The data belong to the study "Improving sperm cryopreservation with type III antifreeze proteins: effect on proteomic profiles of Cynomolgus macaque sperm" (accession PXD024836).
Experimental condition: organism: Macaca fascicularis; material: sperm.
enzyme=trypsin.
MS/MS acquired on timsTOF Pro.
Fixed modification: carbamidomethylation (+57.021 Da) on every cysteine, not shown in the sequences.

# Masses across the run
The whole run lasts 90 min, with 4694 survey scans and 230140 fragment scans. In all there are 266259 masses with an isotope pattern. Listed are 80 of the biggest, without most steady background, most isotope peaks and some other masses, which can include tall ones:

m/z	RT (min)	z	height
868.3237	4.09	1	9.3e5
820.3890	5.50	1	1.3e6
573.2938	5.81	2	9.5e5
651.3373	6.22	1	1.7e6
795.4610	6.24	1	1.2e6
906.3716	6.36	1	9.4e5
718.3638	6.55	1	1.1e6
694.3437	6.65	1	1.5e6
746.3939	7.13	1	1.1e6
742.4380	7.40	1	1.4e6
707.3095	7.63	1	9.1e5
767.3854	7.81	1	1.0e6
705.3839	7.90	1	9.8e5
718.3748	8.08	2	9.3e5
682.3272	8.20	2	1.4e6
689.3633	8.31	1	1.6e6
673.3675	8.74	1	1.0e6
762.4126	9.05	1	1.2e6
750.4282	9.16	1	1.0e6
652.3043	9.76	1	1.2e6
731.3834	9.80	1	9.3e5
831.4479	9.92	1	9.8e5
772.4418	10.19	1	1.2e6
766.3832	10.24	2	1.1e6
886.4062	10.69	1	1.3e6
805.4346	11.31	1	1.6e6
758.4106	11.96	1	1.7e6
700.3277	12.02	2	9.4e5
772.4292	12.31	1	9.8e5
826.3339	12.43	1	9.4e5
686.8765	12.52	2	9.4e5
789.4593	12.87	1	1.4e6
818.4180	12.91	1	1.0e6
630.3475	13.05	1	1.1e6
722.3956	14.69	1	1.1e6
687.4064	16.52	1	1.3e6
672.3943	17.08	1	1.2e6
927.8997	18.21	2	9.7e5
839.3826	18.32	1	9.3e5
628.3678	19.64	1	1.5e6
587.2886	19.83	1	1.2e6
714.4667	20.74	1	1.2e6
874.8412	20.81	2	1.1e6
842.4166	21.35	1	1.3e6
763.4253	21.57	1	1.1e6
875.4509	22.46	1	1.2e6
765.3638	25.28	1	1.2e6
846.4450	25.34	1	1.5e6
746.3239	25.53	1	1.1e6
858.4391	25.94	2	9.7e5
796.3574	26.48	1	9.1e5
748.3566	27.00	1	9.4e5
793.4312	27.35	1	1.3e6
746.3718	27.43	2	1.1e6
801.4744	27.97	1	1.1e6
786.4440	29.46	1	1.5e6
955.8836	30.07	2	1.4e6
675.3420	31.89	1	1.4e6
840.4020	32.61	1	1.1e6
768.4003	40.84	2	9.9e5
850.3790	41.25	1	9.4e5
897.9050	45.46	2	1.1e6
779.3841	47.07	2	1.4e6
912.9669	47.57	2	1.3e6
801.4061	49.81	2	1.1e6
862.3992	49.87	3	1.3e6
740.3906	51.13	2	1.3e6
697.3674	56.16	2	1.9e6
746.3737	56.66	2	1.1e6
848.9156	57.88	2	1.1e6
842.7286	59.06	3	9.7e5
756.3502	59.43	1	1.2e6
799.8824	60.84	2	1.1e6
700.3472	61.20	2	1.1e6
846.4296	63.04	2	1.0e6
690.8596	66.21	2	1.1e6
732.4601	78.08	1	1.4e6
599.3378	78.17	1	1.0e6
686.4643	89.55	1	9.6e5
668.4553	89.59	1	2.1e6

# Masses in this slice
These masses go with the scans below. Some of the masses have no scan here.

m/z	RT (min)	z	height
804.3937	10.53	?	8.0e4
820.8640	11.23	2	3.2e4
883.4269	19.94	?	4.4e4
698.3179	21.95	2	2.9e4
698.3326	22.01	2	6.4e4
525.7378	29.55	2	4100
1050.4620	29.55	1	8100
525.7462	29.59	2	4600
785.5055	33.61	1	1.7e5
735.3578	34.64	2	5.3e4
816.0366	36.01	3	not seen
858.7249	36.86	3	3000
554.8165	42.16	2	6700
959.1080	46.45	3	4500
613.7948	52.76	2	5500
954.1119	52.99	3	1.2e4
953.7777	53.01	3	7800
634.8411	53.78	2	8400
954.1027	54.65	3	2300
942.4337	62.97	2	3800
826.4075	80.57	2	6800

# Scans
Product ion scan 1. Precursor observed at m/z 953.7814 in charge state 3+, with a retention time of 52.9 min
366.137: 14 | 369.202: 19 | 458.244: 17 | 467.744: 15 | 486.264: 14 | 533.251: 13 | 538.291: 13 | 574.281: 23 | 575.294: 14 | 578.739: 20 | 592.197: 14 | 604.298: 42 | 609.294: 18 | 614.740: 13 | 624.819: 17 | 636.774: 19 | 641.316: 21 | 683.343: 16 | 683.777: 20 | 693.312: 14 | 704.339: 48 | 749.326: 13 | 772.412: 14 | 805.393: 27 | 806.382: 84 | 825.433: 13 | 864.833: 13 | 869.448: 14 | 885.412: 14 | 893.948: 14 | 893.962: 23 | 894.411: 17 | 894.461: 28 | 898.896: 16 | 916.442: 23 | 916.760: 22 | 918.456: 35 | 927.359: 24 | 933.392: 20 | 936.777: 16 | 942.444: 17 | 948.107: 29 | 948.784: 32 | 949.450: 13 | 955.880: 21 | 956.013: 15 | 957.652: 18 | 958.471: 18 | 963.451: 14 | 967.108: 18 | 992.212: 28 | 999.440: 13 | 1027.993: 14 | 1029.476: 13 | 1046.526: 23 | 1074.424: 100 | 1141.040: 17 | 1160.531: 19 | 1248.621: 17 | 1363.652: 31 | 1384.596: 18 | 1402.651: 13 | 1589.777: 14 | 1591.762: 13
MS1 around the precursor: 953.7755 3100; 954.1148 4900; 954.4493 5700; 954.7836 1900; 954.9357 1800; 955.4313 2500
Putative IDs:
  [Acetyl]-AHSQNSMEFPVNINTTQITTAYGHR (prob. 0.90)
What each peak is: y3 = 369.20 | y6 = 704.34 | y7 = 805.39 | y9 = 1046.53 | y11 = 1248.62 | y11^2 = 624.82 | y14 = 1589.78 | b8 = 927.36 | b9 = 1074.42 | b12 = 1384.60 | b18^2 = 1027.99 | y17-NH3^2 = 958.47 | b16-NH3^2 = 898.90 | precursor-NH3^3 = 948.11

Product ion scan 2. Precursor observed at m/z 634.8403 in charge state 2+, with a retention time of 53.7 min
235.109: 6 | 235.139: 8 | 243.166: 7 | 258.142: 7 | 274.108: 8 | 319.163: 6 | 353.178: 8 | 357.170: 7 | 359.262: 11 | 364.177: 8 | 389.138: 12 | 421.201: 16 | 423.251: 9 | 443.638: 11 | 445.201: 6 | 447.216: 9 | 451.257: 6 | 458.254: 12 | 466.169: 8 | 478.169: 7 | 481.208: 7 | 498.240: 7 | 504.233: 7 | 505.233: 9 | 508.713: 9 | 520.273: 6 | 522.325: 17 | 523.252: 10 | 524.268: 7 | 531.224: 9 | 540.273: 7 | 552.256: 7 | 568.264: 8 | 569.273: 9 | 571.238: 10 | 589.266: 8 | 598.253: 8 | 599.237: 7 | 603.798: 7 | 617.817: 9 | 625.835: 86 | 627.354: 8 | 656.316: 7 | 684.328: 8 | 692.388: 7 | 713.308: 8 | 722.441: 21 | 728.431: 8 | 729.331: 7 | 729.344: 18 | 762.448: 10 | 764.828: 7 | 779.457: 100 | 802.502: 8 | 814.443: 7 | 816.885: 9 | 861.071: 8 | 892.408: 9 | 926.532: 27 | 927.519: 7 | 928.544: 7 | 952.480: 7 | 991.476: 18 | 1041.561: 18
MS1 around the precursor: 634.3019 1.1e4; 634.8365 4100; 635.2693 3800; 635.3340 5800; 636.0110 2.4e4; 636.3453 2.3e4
Putative IDs:
  QVDFGSIYVLK (prob. 0.99)
What each peak is: y3 = 359.26 | y4 = 522.33 | y6 = 722.44 | y7 = 779.46 | y8 = 926.53 | y9 = 1041.56 | y2-NH3 = 243.17 | y7-NH3 = 762.45 | b7-H2O = 729.34 | b8-H2O = 892.41 | b9-H2O = 991.48 | precursor-H2O^2 = 625.84 | int(GSI) = 258.14

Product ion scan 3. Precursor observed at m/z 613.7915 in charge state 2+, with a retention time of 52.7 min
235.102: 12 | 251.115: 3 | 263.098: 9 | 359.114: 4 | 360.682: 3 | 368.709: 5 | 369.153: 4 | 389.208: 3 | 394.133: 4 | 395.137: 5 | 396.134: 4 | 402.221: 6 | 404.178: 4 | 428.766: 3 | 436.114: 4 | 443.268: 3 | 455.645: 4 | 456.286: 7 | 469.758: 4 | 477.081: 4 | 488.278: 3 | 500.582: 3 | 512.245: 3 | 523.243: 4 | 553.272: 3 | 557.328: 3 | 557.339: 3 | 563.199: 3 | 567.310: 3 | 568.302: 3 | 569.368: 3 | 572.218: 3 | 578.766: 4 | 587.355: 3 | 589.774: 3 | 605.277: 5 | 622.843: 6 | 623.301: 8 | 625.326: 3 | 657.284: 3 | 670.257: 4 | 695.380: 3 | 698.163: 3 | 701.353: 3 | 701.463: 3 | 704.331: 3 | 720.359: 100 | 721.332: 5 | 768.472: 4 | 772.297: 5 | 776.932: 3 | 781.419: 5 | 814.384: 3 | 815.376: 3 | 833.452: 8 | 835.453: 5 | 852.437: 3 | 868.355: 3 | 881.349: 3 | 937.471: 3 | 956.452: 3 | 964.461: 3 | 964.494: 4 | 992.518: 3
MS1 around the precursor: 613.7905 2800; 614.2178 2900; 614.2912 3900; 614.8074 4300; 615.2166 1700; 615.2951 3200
Putative IDs:
  DFMLPAYVDR (prob. 0.45)
What each peak is: y3 = 389.21 | y5 = 623.30 | y6 = 720.36 | y6^2 = 360.68 | y7 = 833.45 | y8 = 964.49 | b2 = 263.10 | b3 = 394.13 | b6-H2O = 657.28 | a2 = 235.10 | precursor-NH3^2 = 605.28

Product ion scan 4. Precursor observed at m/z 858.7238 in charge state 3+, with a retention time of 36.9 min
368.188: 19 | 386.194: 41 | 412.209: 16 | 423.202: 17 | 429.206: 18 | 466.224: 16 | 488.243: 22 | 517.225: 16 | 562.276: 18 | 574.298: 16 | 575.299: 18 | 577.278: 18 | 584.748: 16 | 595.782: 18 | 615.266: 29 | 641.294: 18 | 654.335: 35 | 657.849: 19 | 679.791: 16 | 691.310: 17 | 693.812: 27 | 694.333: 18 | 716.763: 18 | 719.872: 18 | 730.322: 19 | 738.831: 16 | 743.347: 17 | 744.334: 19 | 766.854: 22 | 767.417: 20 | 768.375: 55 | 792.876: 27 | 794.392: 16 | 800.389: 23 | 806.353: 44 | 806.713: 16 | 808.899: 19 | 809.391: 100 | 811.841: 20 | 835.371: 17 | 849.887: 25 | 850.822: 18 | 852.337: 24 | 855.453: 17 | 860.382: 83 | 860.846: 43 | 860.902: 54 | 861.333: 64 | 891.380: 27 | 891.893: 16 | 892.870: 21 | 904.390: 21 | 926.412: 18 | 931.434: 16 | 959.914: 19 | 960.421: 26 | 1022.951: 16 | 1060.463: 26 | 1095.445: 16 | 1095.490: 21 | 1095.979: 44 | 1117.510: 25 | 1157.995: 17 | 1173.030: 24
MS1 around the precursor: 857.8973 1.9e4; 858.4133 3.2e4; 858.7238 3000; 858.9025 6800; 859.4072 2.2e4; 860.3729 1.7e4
Putative IDs:
  ASAGVAAQHSQCFAAWYGHCPGLK (prob. 0.90)
What each peak is: y5 = 574.30 | y7 = 768.38 | y8 = 931.43 | y8^2 = 466.22 | y9 = 1117.51 | y15^2 = 891.38 | y16^2 = 959.91 | y21^2 = 1173.03 | b5 = 386.19 | b12^2 = 584.75 | b14^2 = 693.81 | b22^2 = 1158.00 | y6-NH3 = 694.33 | b5-H2O = 368.19 | y16^2+i = 960.42

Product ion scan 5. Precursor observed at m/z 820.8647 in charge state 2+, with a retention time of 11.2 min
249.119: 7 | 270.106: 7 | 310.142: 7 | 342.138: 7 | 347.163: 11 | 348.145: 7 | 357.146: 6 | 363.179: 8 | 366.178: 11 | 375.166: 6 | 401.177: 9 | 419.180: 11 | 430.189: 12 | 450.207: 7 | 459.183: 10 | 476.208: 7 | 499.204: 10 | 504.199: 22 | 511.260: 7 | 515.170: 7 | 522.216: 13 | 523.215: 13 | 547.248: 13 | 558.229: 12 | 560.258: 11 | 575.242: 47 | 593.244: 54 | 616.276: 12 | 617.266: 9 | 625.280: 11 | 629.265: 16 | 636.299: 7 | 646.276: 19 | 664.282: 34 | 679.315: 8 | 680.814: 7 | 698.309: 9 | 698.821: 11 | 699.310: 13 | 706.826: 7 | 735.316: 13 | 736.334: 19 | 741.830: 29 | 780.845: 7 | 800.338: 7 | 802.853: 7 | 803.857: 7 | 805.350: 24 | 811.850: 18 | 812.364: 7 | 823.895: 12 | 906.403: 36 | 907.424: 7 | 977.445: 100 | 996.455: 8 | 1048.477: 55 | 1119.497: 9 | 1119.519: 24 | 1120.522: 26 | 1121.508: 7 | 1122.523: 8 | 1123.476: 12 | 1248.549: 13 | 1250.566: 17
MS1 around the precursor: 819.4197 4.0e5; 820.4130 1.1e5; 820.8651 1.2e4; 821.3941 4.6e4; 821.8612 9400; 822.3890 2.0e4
Putative IDs:
  GTSFEAAATS[Dehydrated]GGTASSEK (prob. 0.30)
  GTSFEAAAT[Dehydrated]SGGTASSEK (prob. 0.10)
What each peak is, assuming the first: y3 = 363.18 | y4 = 450.21 | y7 = 679.32 | y8 = 736.33 | y9 = 805.35 | y10 = 906.40 | y11 = 977.45 | y12 = 1048.48 | y13 = 1119.52 | y13^2 = 560.26 | y14 = 1248.55 | y15^2 = 698.31 | y16^2 = 741.83 | b5 = 522.22 | b6 = 593.24 | b7 = 664.28 | b8 = 735.32 | y14-NH3^2 = 616.28 | b4-H2O = 375.17 | b5-H2O = 504.20 | b6-H2O = 575.24 | b7-H2O = 646.28 | precursor-H2O^2 = 811.85 | y13+i = 1120.52

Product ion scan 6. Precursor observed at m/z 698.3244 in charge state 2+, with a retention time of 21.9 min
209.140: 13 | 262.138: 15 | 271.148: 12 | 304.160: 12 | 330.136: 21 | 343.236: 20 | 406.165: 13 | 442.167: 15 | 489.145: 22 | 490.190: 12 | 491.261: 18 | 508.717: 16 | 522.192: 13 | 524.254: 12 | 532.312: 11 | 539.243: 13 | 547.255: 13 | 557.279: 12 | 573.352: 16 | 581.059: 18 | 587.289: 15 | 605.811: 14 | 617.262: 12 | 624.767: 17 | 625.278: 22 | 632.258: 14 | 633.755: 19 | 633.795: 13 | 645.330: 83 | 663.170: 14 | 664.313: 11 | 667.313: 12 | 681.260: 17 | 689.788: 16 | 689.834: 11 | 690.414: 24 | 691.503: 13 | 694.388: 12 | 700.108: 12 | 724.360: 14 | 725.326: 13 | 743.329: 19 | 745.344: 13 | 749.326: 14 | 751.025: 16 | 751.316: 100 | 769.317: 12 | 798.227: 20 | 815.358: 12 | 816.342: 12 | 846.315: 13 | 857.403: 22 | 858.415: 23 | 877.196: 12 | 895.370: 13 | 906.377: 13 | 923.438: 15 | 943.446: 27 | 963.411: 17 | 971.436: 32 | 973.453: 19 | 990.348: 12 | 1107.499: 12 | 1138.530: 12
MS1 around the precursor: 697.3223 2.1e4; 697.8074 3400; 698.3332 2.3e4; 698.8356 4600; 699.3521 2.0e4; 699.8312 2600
Putative IDs:
  YRPLDPDNYDK (prob. 0.45)
What each peak is: y2 = 262.14 | y4 = 539.24 | y6 = 751.32 | b5 = 645.33 | b7 = 857.40 | b8 = 971.44 | b10^2 = 625.28 | b6-H2O = 724.36 | int(PDNY) = 490.19

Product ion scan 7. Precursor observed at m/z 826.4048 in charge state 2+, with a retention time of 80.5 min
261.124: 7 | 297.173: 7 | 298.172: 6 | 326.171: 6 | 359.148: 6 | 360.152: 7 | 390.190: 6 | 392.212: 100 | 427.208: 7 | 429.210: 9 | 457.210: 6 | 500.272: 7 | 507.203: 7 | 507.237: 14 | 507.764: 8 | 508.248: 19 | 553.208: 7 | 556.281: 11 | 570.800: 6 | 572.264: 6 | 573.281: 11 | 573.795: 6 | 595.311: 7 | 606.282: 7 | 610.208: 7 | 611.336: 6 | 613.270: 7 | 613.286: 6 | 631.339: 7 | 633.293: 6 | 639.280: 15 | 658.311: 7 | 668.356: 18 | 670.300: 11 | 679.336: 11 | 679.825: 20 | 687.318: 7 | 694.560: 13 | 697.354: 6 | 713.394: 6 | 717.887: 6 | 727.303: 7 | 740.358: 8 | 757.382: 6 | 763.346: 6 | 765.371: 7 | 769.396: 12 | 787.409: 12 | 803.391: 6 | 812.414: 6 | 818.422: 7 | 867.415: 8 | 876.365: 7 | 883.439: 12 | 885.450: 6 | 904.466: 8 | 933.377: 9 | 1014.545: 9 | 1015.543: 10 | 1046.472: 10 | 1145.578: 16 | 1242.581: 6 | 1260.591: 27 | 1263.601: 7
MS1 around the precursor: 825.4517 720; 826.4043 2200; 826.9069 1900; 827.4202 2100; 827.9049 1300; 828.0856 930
Putative IDs:
  TILGDSVTNIMDPLY (prob. 0.90)
What each peak is: y3 = 392.21 | y4 = 507.24 | b5 = 500.27 | b8 = 787.41 | b10 = 1014.55 | b11 = 1145.58 | b12 = 1260.59 | b7-H2O = 668.36 | b8-H2O = 769.40 | b9-H2O = 883.44 | b12-H2O = 1242.58 | int(IMD) = 360.15 | b10+i = 1015.54

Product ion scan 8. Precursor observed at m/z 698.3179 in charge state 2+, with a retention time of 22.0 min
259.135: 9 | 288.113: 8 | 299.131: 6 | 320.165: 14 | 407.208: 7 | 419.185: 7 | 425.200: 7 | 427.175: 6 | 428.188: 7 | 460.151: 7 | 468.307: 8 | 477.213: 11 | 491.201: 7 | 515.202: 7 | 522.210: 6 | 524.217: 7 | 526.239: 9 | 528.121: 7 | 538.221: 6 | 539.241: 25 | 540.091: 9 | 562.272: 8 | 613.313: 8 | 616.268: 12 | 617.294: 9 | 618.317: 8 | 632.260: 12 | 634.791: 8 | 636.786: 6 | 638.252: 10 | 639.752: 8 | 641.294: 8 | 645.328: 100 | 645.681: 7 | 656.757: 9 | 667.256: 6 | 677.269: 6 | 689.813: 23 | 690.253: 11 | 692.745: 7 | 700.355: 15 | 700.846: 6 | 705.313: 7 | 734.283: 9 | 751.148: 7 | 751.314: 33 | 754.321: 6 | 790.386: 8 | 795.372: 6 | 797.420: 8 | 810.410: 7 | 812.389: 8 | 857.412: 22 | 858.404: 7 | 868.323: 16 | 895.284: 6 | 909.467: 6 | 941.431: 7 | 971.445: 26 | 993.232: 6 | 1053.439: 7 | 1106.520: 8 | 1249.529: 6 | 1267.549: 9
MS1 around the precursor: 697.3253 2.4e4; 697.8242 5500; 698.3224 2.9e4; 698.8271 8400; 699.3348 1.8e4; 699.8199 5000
Putative IDs:
  YRPLDPDNYDK (prob. 0.90)
What each peak is: y3 = 425.20 | y4 = 539.24 | y6 = 751.31 | b2 = 320.17 | b5 = 645.33 | b7 = 857.41 | b8 = 971.45 | b10 = 1249.53 | y4-NH3 = 522.21 | y6-NH3 = 734.28 | b8-H2O^2 = 477.21 | b10-H2O^2 = 616.27 | precursor-NH3^2 = 689.81

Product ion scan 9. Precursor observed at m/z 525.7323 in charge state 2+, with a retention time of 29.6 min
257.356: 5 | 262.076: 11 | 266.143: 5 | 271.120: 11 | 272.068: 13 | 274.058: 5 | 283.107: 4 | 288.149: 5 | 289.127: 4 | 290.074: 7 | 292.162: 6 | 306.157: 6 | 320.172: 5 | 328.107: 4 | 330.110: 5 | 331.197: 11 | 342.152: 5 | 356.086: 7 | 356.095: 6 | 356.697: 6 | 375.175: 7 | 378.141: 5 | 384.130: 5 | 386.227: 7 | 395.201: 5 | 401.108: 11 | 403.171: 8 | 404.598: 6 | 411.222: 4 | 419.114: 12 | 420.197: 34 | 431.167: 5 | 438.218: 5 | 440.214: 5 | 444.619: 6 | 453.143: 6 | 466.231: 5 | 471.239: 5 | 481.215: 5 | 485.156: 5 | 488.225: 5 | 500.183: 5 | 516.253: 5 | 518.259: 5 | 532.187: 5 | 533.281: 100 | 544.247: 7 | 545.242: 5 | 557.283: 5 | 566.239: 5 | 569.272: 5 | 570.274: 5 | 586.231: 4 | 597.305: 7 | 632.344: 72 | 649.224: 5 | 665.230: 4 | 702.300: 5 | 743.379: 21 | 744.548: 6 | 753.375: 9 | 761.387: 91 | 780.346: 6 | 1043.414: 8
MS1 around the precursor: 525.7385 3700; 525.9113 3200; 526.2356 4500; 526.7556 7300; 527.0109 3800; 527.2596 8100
Putative IDs:
  ECEVINMR (prob. 0.99)
What each peak is: y2 = 306.16 | y3 = 420.20 | y4 = 533.28 | y5 = 632.34 | y6 = 761.39 | b2 = 290.07 | b3 = 419.11 | y2-NH3 = 289.13 | y3-NH3 = 403.17 | y4-NH3 = 516.25 | y6-H2O = 743.38 | b2-H2O = 272.07 | b3-H2O = 401.11 | b4-H2O = 500.18

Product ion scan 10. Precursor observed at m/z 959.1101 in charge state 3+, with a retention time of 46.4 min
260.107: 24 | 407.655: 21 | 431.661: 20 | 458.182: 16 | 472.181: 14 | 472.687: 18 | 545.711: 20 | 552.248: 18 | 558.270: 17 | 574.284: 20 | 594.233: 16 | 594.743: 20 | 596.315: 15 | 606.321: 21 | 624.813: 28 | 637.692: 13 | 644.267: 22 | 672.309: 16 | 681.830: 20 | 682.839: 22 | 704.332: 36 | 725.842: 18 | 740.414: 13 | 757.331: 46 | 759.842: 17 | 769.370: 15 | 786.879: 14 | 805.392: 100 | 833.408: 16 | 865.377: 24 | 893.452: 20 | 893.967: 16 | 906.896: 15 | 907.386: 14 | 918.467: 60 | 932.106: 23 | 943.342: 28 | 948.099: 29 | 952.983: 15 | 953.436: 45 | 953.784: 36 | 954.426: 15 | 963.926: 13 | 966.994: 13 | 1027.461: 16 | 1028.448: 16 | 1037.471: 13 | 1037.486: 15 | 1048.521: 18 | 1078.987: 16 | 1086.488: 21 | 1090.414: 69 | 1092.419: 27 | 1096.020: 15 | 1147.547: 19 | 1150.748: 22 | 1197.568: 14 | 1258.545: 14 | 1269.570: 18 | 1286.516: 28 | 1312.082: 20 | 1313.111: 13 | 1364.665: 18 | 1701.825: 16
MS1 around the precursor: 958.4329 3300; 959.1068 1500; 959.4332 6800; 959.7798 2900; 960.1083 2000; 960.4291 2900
Against scan 1, the neutral mass is about 15.99 Da heavier. Shared peaks include that scan's y6, y7 and y11^2. Shifted by that mass: scan 1's b8 to 943.34, b9 to 1090.41.
Putative IDs:
  [Acetyl]-AHSQNSM[Oxidation]EFPVNINTTQITTAYGHR (prob. 0.90)
What each peak is: y6 = 704.33 | y7 = 805.39 | y8 = 918.47 | y10^2 = 574.28 | y11^2 = 624.81 | y12^2 = 681.83 | y16^2 = 893.45 | y17^2 = 966.99 | y22^2 = 1269.57 | y23^2 = 1313.11 | b7^2 = 407.66 | b8 = 943.34 | b8^2 = 472.18 | b9 = 1090.41 | b9^2 = 545.71 | b10^2 = 594.23 | b11 = 1286.52 | b13^2 = 757.33 | b19^2 = 1086.49 | y14-NH3^2 = 786.88 | y19-H2O^2 = 1096.02 | b16-NH3^2 = 906.90 | b18-NH3^2 = 1027.46 | a11 = 1258.55 | precursor-NH3^3 = 953.44

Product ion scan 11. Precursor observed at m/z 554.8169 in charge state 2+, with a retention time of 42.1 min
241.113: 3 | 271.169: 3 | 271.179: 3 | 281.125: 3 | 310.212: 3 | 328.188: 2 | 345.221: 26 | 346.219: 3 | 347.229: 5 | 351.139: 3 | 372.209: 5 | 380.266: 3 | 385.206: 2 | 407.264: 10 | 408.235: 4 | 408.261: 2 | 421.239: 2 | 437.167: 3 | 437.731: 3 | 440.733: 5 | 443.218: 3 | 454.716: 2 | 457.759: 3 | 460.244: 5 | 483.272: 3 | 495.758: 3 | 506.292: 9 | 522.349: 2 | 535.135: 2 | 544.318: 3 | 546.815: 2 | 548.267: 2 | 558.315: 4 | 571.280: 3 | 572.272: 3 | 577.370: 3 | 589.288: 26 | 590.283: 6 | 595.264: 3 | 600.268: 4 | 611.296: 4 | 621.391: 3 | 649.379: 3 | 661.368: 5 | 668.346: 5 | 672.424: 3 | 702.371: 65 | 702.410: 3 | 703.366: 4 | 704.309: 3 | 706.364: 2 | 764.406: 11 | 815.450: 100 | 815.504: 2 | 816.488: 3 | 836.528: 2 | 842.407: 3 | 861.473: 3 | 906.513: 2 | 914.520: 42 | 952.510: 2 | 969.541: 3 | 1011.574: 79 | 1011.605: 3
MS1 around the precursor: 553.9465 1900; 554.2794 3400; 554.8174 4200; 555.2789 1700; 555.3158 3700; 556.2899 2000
Putative IDs:
  PPVLLEDGLR (prob. 0.99)
What each peak is: y3 = 345.22 | y4 = 460.24 | y5 = 589.29 | y6 = 702.37 | y7 = 815.45 | y7^2 = 408.24 | y8 = 914.52 | y8^2 = 457.76 | y9 = 1011.57 | y9^2 = 506.29 | b4 = 407.26 | b6 = 649.38 | b7 = 764.41 | y2-NH3 = 271.18 | y3-NH3 = 328.19 | y4-NH3 = 443.22 | y5-H2O = 571.28 | y5-NH3 = 572.27 | a6 = 621.39

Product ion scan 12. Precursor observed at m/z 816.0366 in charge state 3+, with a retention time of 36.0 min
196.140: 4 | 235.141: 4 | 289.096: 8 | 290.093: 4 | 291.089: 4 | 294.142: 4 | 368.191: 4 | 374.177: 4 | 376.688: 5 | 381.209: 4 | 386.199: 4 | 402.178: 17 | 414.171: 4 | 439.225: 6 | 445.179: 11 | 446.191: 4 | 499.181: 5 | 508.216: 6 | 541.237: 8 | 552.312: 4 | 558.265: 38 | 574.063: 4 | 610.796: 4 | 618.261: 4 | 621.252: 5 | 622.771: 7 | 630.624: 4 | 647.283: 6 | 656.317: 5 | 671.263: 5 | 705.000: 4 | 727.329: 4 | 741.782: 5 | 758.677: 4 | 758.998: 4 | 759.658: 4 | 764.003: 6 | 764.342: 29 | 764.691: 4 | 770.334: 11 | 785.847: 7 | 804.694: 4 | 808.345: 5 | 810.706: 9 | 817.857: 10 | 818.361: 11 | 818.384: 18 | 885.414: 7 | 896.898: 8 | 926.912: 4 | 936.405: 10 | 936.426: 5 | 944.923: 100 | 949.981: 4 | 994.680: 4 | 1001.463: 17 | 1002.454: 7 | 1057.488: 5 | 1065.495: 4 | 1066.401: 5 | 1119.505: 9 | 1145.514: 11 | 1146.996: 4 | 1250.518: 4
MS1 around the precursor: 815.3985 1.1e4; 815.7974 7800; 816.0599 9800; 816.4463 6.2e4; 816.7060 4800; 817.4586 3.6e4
Putative IDs:
  GVCQLPGESHYVSFDGSNHSIR (prob. 0.90)
What each peak is: y8 = 885.41 | y10 = 1119.51 | y17^2 = 944.92 | y18^2 = 1001.46 | y19^2 = 1065.50 | y20^2 = 1145.51 | y20^3 = 764.00 | b4 = 445.18 | b5 = 558.27 | y7-H2O^2 = 376.69 | y17-NH3^2 = 936.43 | b5-NH3 = 541.24 | int(CQ) = 289.10 | int(CQL) = 402.18

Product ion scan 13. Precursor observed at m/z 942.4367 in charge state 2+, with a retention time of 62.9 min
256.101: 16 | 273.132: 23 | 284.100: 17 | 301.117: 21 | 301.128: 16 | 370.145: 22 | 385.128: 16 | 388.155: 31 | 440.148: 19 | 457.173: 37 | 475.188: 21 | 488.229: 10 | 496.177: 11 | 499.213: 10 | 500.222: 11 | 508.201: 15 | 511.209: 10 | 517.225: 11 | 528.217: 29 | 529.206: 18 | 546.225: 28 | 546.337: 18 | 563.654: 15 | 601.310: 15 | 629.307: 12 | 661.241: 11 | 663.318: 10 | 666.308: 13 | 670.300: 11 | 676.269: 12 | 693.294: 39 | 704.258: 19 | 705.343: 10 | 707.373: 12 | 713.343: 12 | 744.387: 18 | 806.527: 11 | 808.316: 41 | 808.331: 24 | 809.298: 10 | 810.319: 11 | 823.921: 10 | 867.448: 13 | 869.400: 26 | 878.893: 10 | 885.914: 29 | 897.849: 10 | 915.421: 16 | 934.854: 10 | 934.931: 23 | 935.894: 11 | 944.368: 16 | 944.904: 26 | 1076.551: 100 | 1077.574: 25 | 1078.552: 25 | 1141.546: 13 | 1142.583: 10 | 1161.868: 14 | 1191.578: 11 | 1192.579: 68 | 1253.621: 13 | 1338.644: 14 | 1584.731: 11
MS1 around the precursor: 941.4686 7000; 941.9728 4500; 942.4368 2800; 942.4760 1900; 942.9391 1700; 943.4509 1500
Putative IDs:
  NWSSAFDPNSEEIIFK (prob. 0.90)
What each peak is: y9 = 1076.55 | y10 = 1191.58 | y11 = 1338.64 | y12^2 = 705.34 | b2 = 301.13 | b3 = 388.16 | b4 = 475.19 | b5 = 546.23 | b6 = 693.29 | b7 = 808.32 | b2-NH3 = 284.10 | b3-H2O = 370.15 | b5-H2O = 528.22 | b6-NH3 = 676.27 | a2 = 273.13 | int(PNSEEI) = 670.30

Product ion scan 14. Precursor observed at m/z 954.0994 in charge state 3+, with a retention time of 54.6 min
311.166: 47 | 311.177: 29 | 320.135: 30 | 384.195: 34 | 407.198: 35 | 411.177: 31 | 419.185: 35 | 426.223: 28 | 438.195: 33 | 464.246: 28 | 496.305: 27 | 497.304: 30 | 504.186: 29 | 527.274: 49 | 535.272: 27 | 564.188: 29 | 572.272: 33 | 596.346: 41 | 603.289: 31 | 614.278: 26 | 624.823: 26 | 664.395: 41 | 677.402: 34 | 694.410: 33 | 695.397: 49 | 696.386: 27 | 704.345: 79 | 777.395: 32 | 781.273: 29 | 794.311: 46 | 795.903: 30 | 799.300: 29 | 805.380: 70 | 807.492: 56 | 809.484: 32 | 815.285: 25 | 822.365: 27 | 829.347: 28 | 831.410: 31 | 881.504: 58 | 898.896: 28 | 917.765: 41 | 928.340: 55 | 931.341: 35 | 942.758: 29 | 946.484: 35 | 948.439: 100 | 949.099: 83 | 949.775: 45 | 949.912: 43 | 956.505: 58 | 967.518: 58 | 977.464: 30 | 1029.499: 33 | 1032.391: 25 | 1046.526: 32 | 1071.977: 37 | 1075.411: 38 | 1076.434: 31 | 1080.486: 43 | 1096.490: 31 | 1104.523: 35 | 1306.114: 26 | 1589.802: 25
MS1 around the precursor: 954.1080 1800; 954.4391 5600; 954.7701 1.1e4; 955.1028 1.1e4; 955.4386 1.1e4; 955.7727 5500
Putative IDs:
  [Carbamyl]-AHSQNSMEFPVNINTTQITTAYGHR (prob. 0.30)
What each peak is: y5 = 603.29 | y6 = 704.35 | y7 = 805.38 | y9 = 1046.53 | y11^2 = 624.82 | y14 = 1589.80 | b7 = 799.30 | b8 = 928.34 | b9 = 1075.41 | y9-NH3 = 1029.50 | b16-H2O^2 = 898.90 | precursor-NH3^3 = 948.44 | int(PVN) = 311.17

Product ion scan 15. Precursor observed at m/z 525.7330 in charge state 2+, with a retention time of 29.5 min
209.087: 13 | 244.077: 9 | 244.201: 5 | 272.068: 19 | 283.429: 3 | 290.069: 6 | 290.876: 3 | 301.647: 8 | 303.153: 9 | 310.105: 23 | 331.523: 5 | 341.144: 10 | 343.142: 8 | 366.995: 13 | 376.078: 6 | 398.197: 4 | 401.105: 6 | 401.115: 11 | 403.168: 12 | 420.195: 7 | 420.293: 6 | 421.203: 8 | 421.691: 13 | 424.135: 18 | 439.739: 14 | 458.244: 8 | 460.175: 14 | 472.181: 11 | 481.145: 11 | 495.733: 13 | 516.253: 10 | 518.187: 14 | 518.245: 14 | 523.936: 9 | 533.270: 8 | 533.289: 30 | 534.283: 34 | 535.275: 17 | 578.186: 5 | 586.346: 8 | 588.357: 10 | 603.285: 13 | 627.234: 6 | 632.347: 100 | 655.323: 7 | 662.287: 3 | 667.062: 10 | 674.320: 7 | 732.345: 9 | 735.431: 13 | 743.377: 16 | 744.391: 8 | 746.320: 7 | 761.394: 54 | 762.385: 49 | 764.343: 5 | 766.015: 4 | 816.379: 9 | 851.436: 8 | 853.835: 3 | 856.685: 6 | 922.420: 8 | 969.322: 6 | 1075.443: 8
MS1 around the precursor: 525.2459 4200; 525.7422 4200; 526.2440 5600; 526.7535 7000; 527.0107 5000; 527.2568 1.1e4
The same precursor as scan 9 and at about the same time. Shared peaks include scan 9's y3, y4, y5 and y6.
Putative IDs:
  ECEVINMR (prob. 0.99)
What each peak is: y3 = 420.20 | y4 = 533.29 | y5 = 632.35 | y6 = 761.39 | b4 = 518.19 | y3-NH3 = 403.17 | y4-NH3 = 516.25 | y6-H2O = 743.38 | b2-H2O = 272.07 | b3-H2O = 401.12

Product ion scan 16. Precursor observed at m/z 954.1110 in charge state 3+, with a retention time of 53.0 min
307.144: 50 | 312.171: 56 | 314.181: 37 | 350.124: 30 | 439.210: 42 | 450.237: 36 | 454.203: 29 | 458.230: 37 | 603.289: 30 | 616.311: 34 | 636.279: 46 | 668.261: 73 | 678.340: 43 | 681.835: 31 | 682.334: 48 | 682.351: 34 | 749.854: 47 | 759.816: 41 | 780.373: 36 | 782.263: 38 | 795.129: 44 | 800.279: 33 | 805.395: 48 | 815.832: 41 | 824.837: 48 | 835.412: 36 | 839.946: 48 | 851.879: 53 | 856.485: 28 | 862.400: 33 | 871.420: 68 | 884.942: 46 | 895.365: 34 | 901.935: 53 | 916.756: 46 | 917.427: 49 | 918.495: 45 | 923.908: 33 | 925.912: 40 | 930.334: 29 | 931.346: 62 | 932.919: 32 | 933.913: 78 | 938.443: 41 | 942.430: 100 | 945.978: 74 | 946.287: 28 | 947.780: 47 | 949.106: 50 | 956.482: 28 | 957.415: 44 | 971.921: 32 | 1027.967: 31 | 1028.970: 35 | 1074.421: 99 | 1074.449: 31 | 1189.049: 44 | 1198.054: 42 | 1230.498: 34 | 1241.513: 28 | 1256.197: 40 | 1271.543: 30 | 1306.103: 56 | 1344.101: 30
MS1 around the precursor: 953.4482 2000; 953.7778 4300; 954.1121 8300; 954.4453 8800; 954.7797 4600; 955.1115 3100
Putative IDs: unknown

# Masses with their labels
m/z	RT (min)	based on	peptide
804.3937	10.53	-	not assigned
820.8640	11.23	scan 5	GTSFEAAATS[Dehydrated]GGTASSEK (only a guess)
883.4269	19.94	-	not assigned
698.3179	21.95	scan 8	YRPLDPDNYDK
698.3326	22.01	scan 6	YRPLDPDNYDK (only a guess)
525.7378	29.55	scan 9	ECEVINMR
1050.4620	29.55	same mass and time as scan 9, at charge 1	ECEVINMR
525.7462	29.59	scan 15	ECEVINMR
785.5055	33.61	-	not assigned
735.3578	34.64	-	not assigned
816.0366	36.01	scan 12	GVCQLPGESHYVSFDGSNHSIR
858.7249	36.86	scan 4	ASAGVAAQHSQCFAAWYGHCPGLK
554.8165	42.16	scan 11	PPVLLEDGLR
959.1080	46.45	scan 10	[Acetyl]-AHSQNSM[Oxidation]EFPVNINTTQITTAYGHR
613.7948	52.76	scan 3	DFMLPAYVDR (only a guess)
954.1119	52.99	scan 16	not assigned
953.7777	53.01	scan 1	[Acetyl]-AHSQNSMEFPVNINTTQITTAYGHR
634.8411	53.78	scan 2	QVDFGSIYVLK
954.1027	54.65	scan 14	[Carbamyl]-AHSQNSMEFPVNINTTQITTAYGHR (only a guess)
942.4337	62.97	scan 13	NWSSAFDPNSEEIIFK
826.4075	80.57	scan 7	TILGDSVTNIMDPLY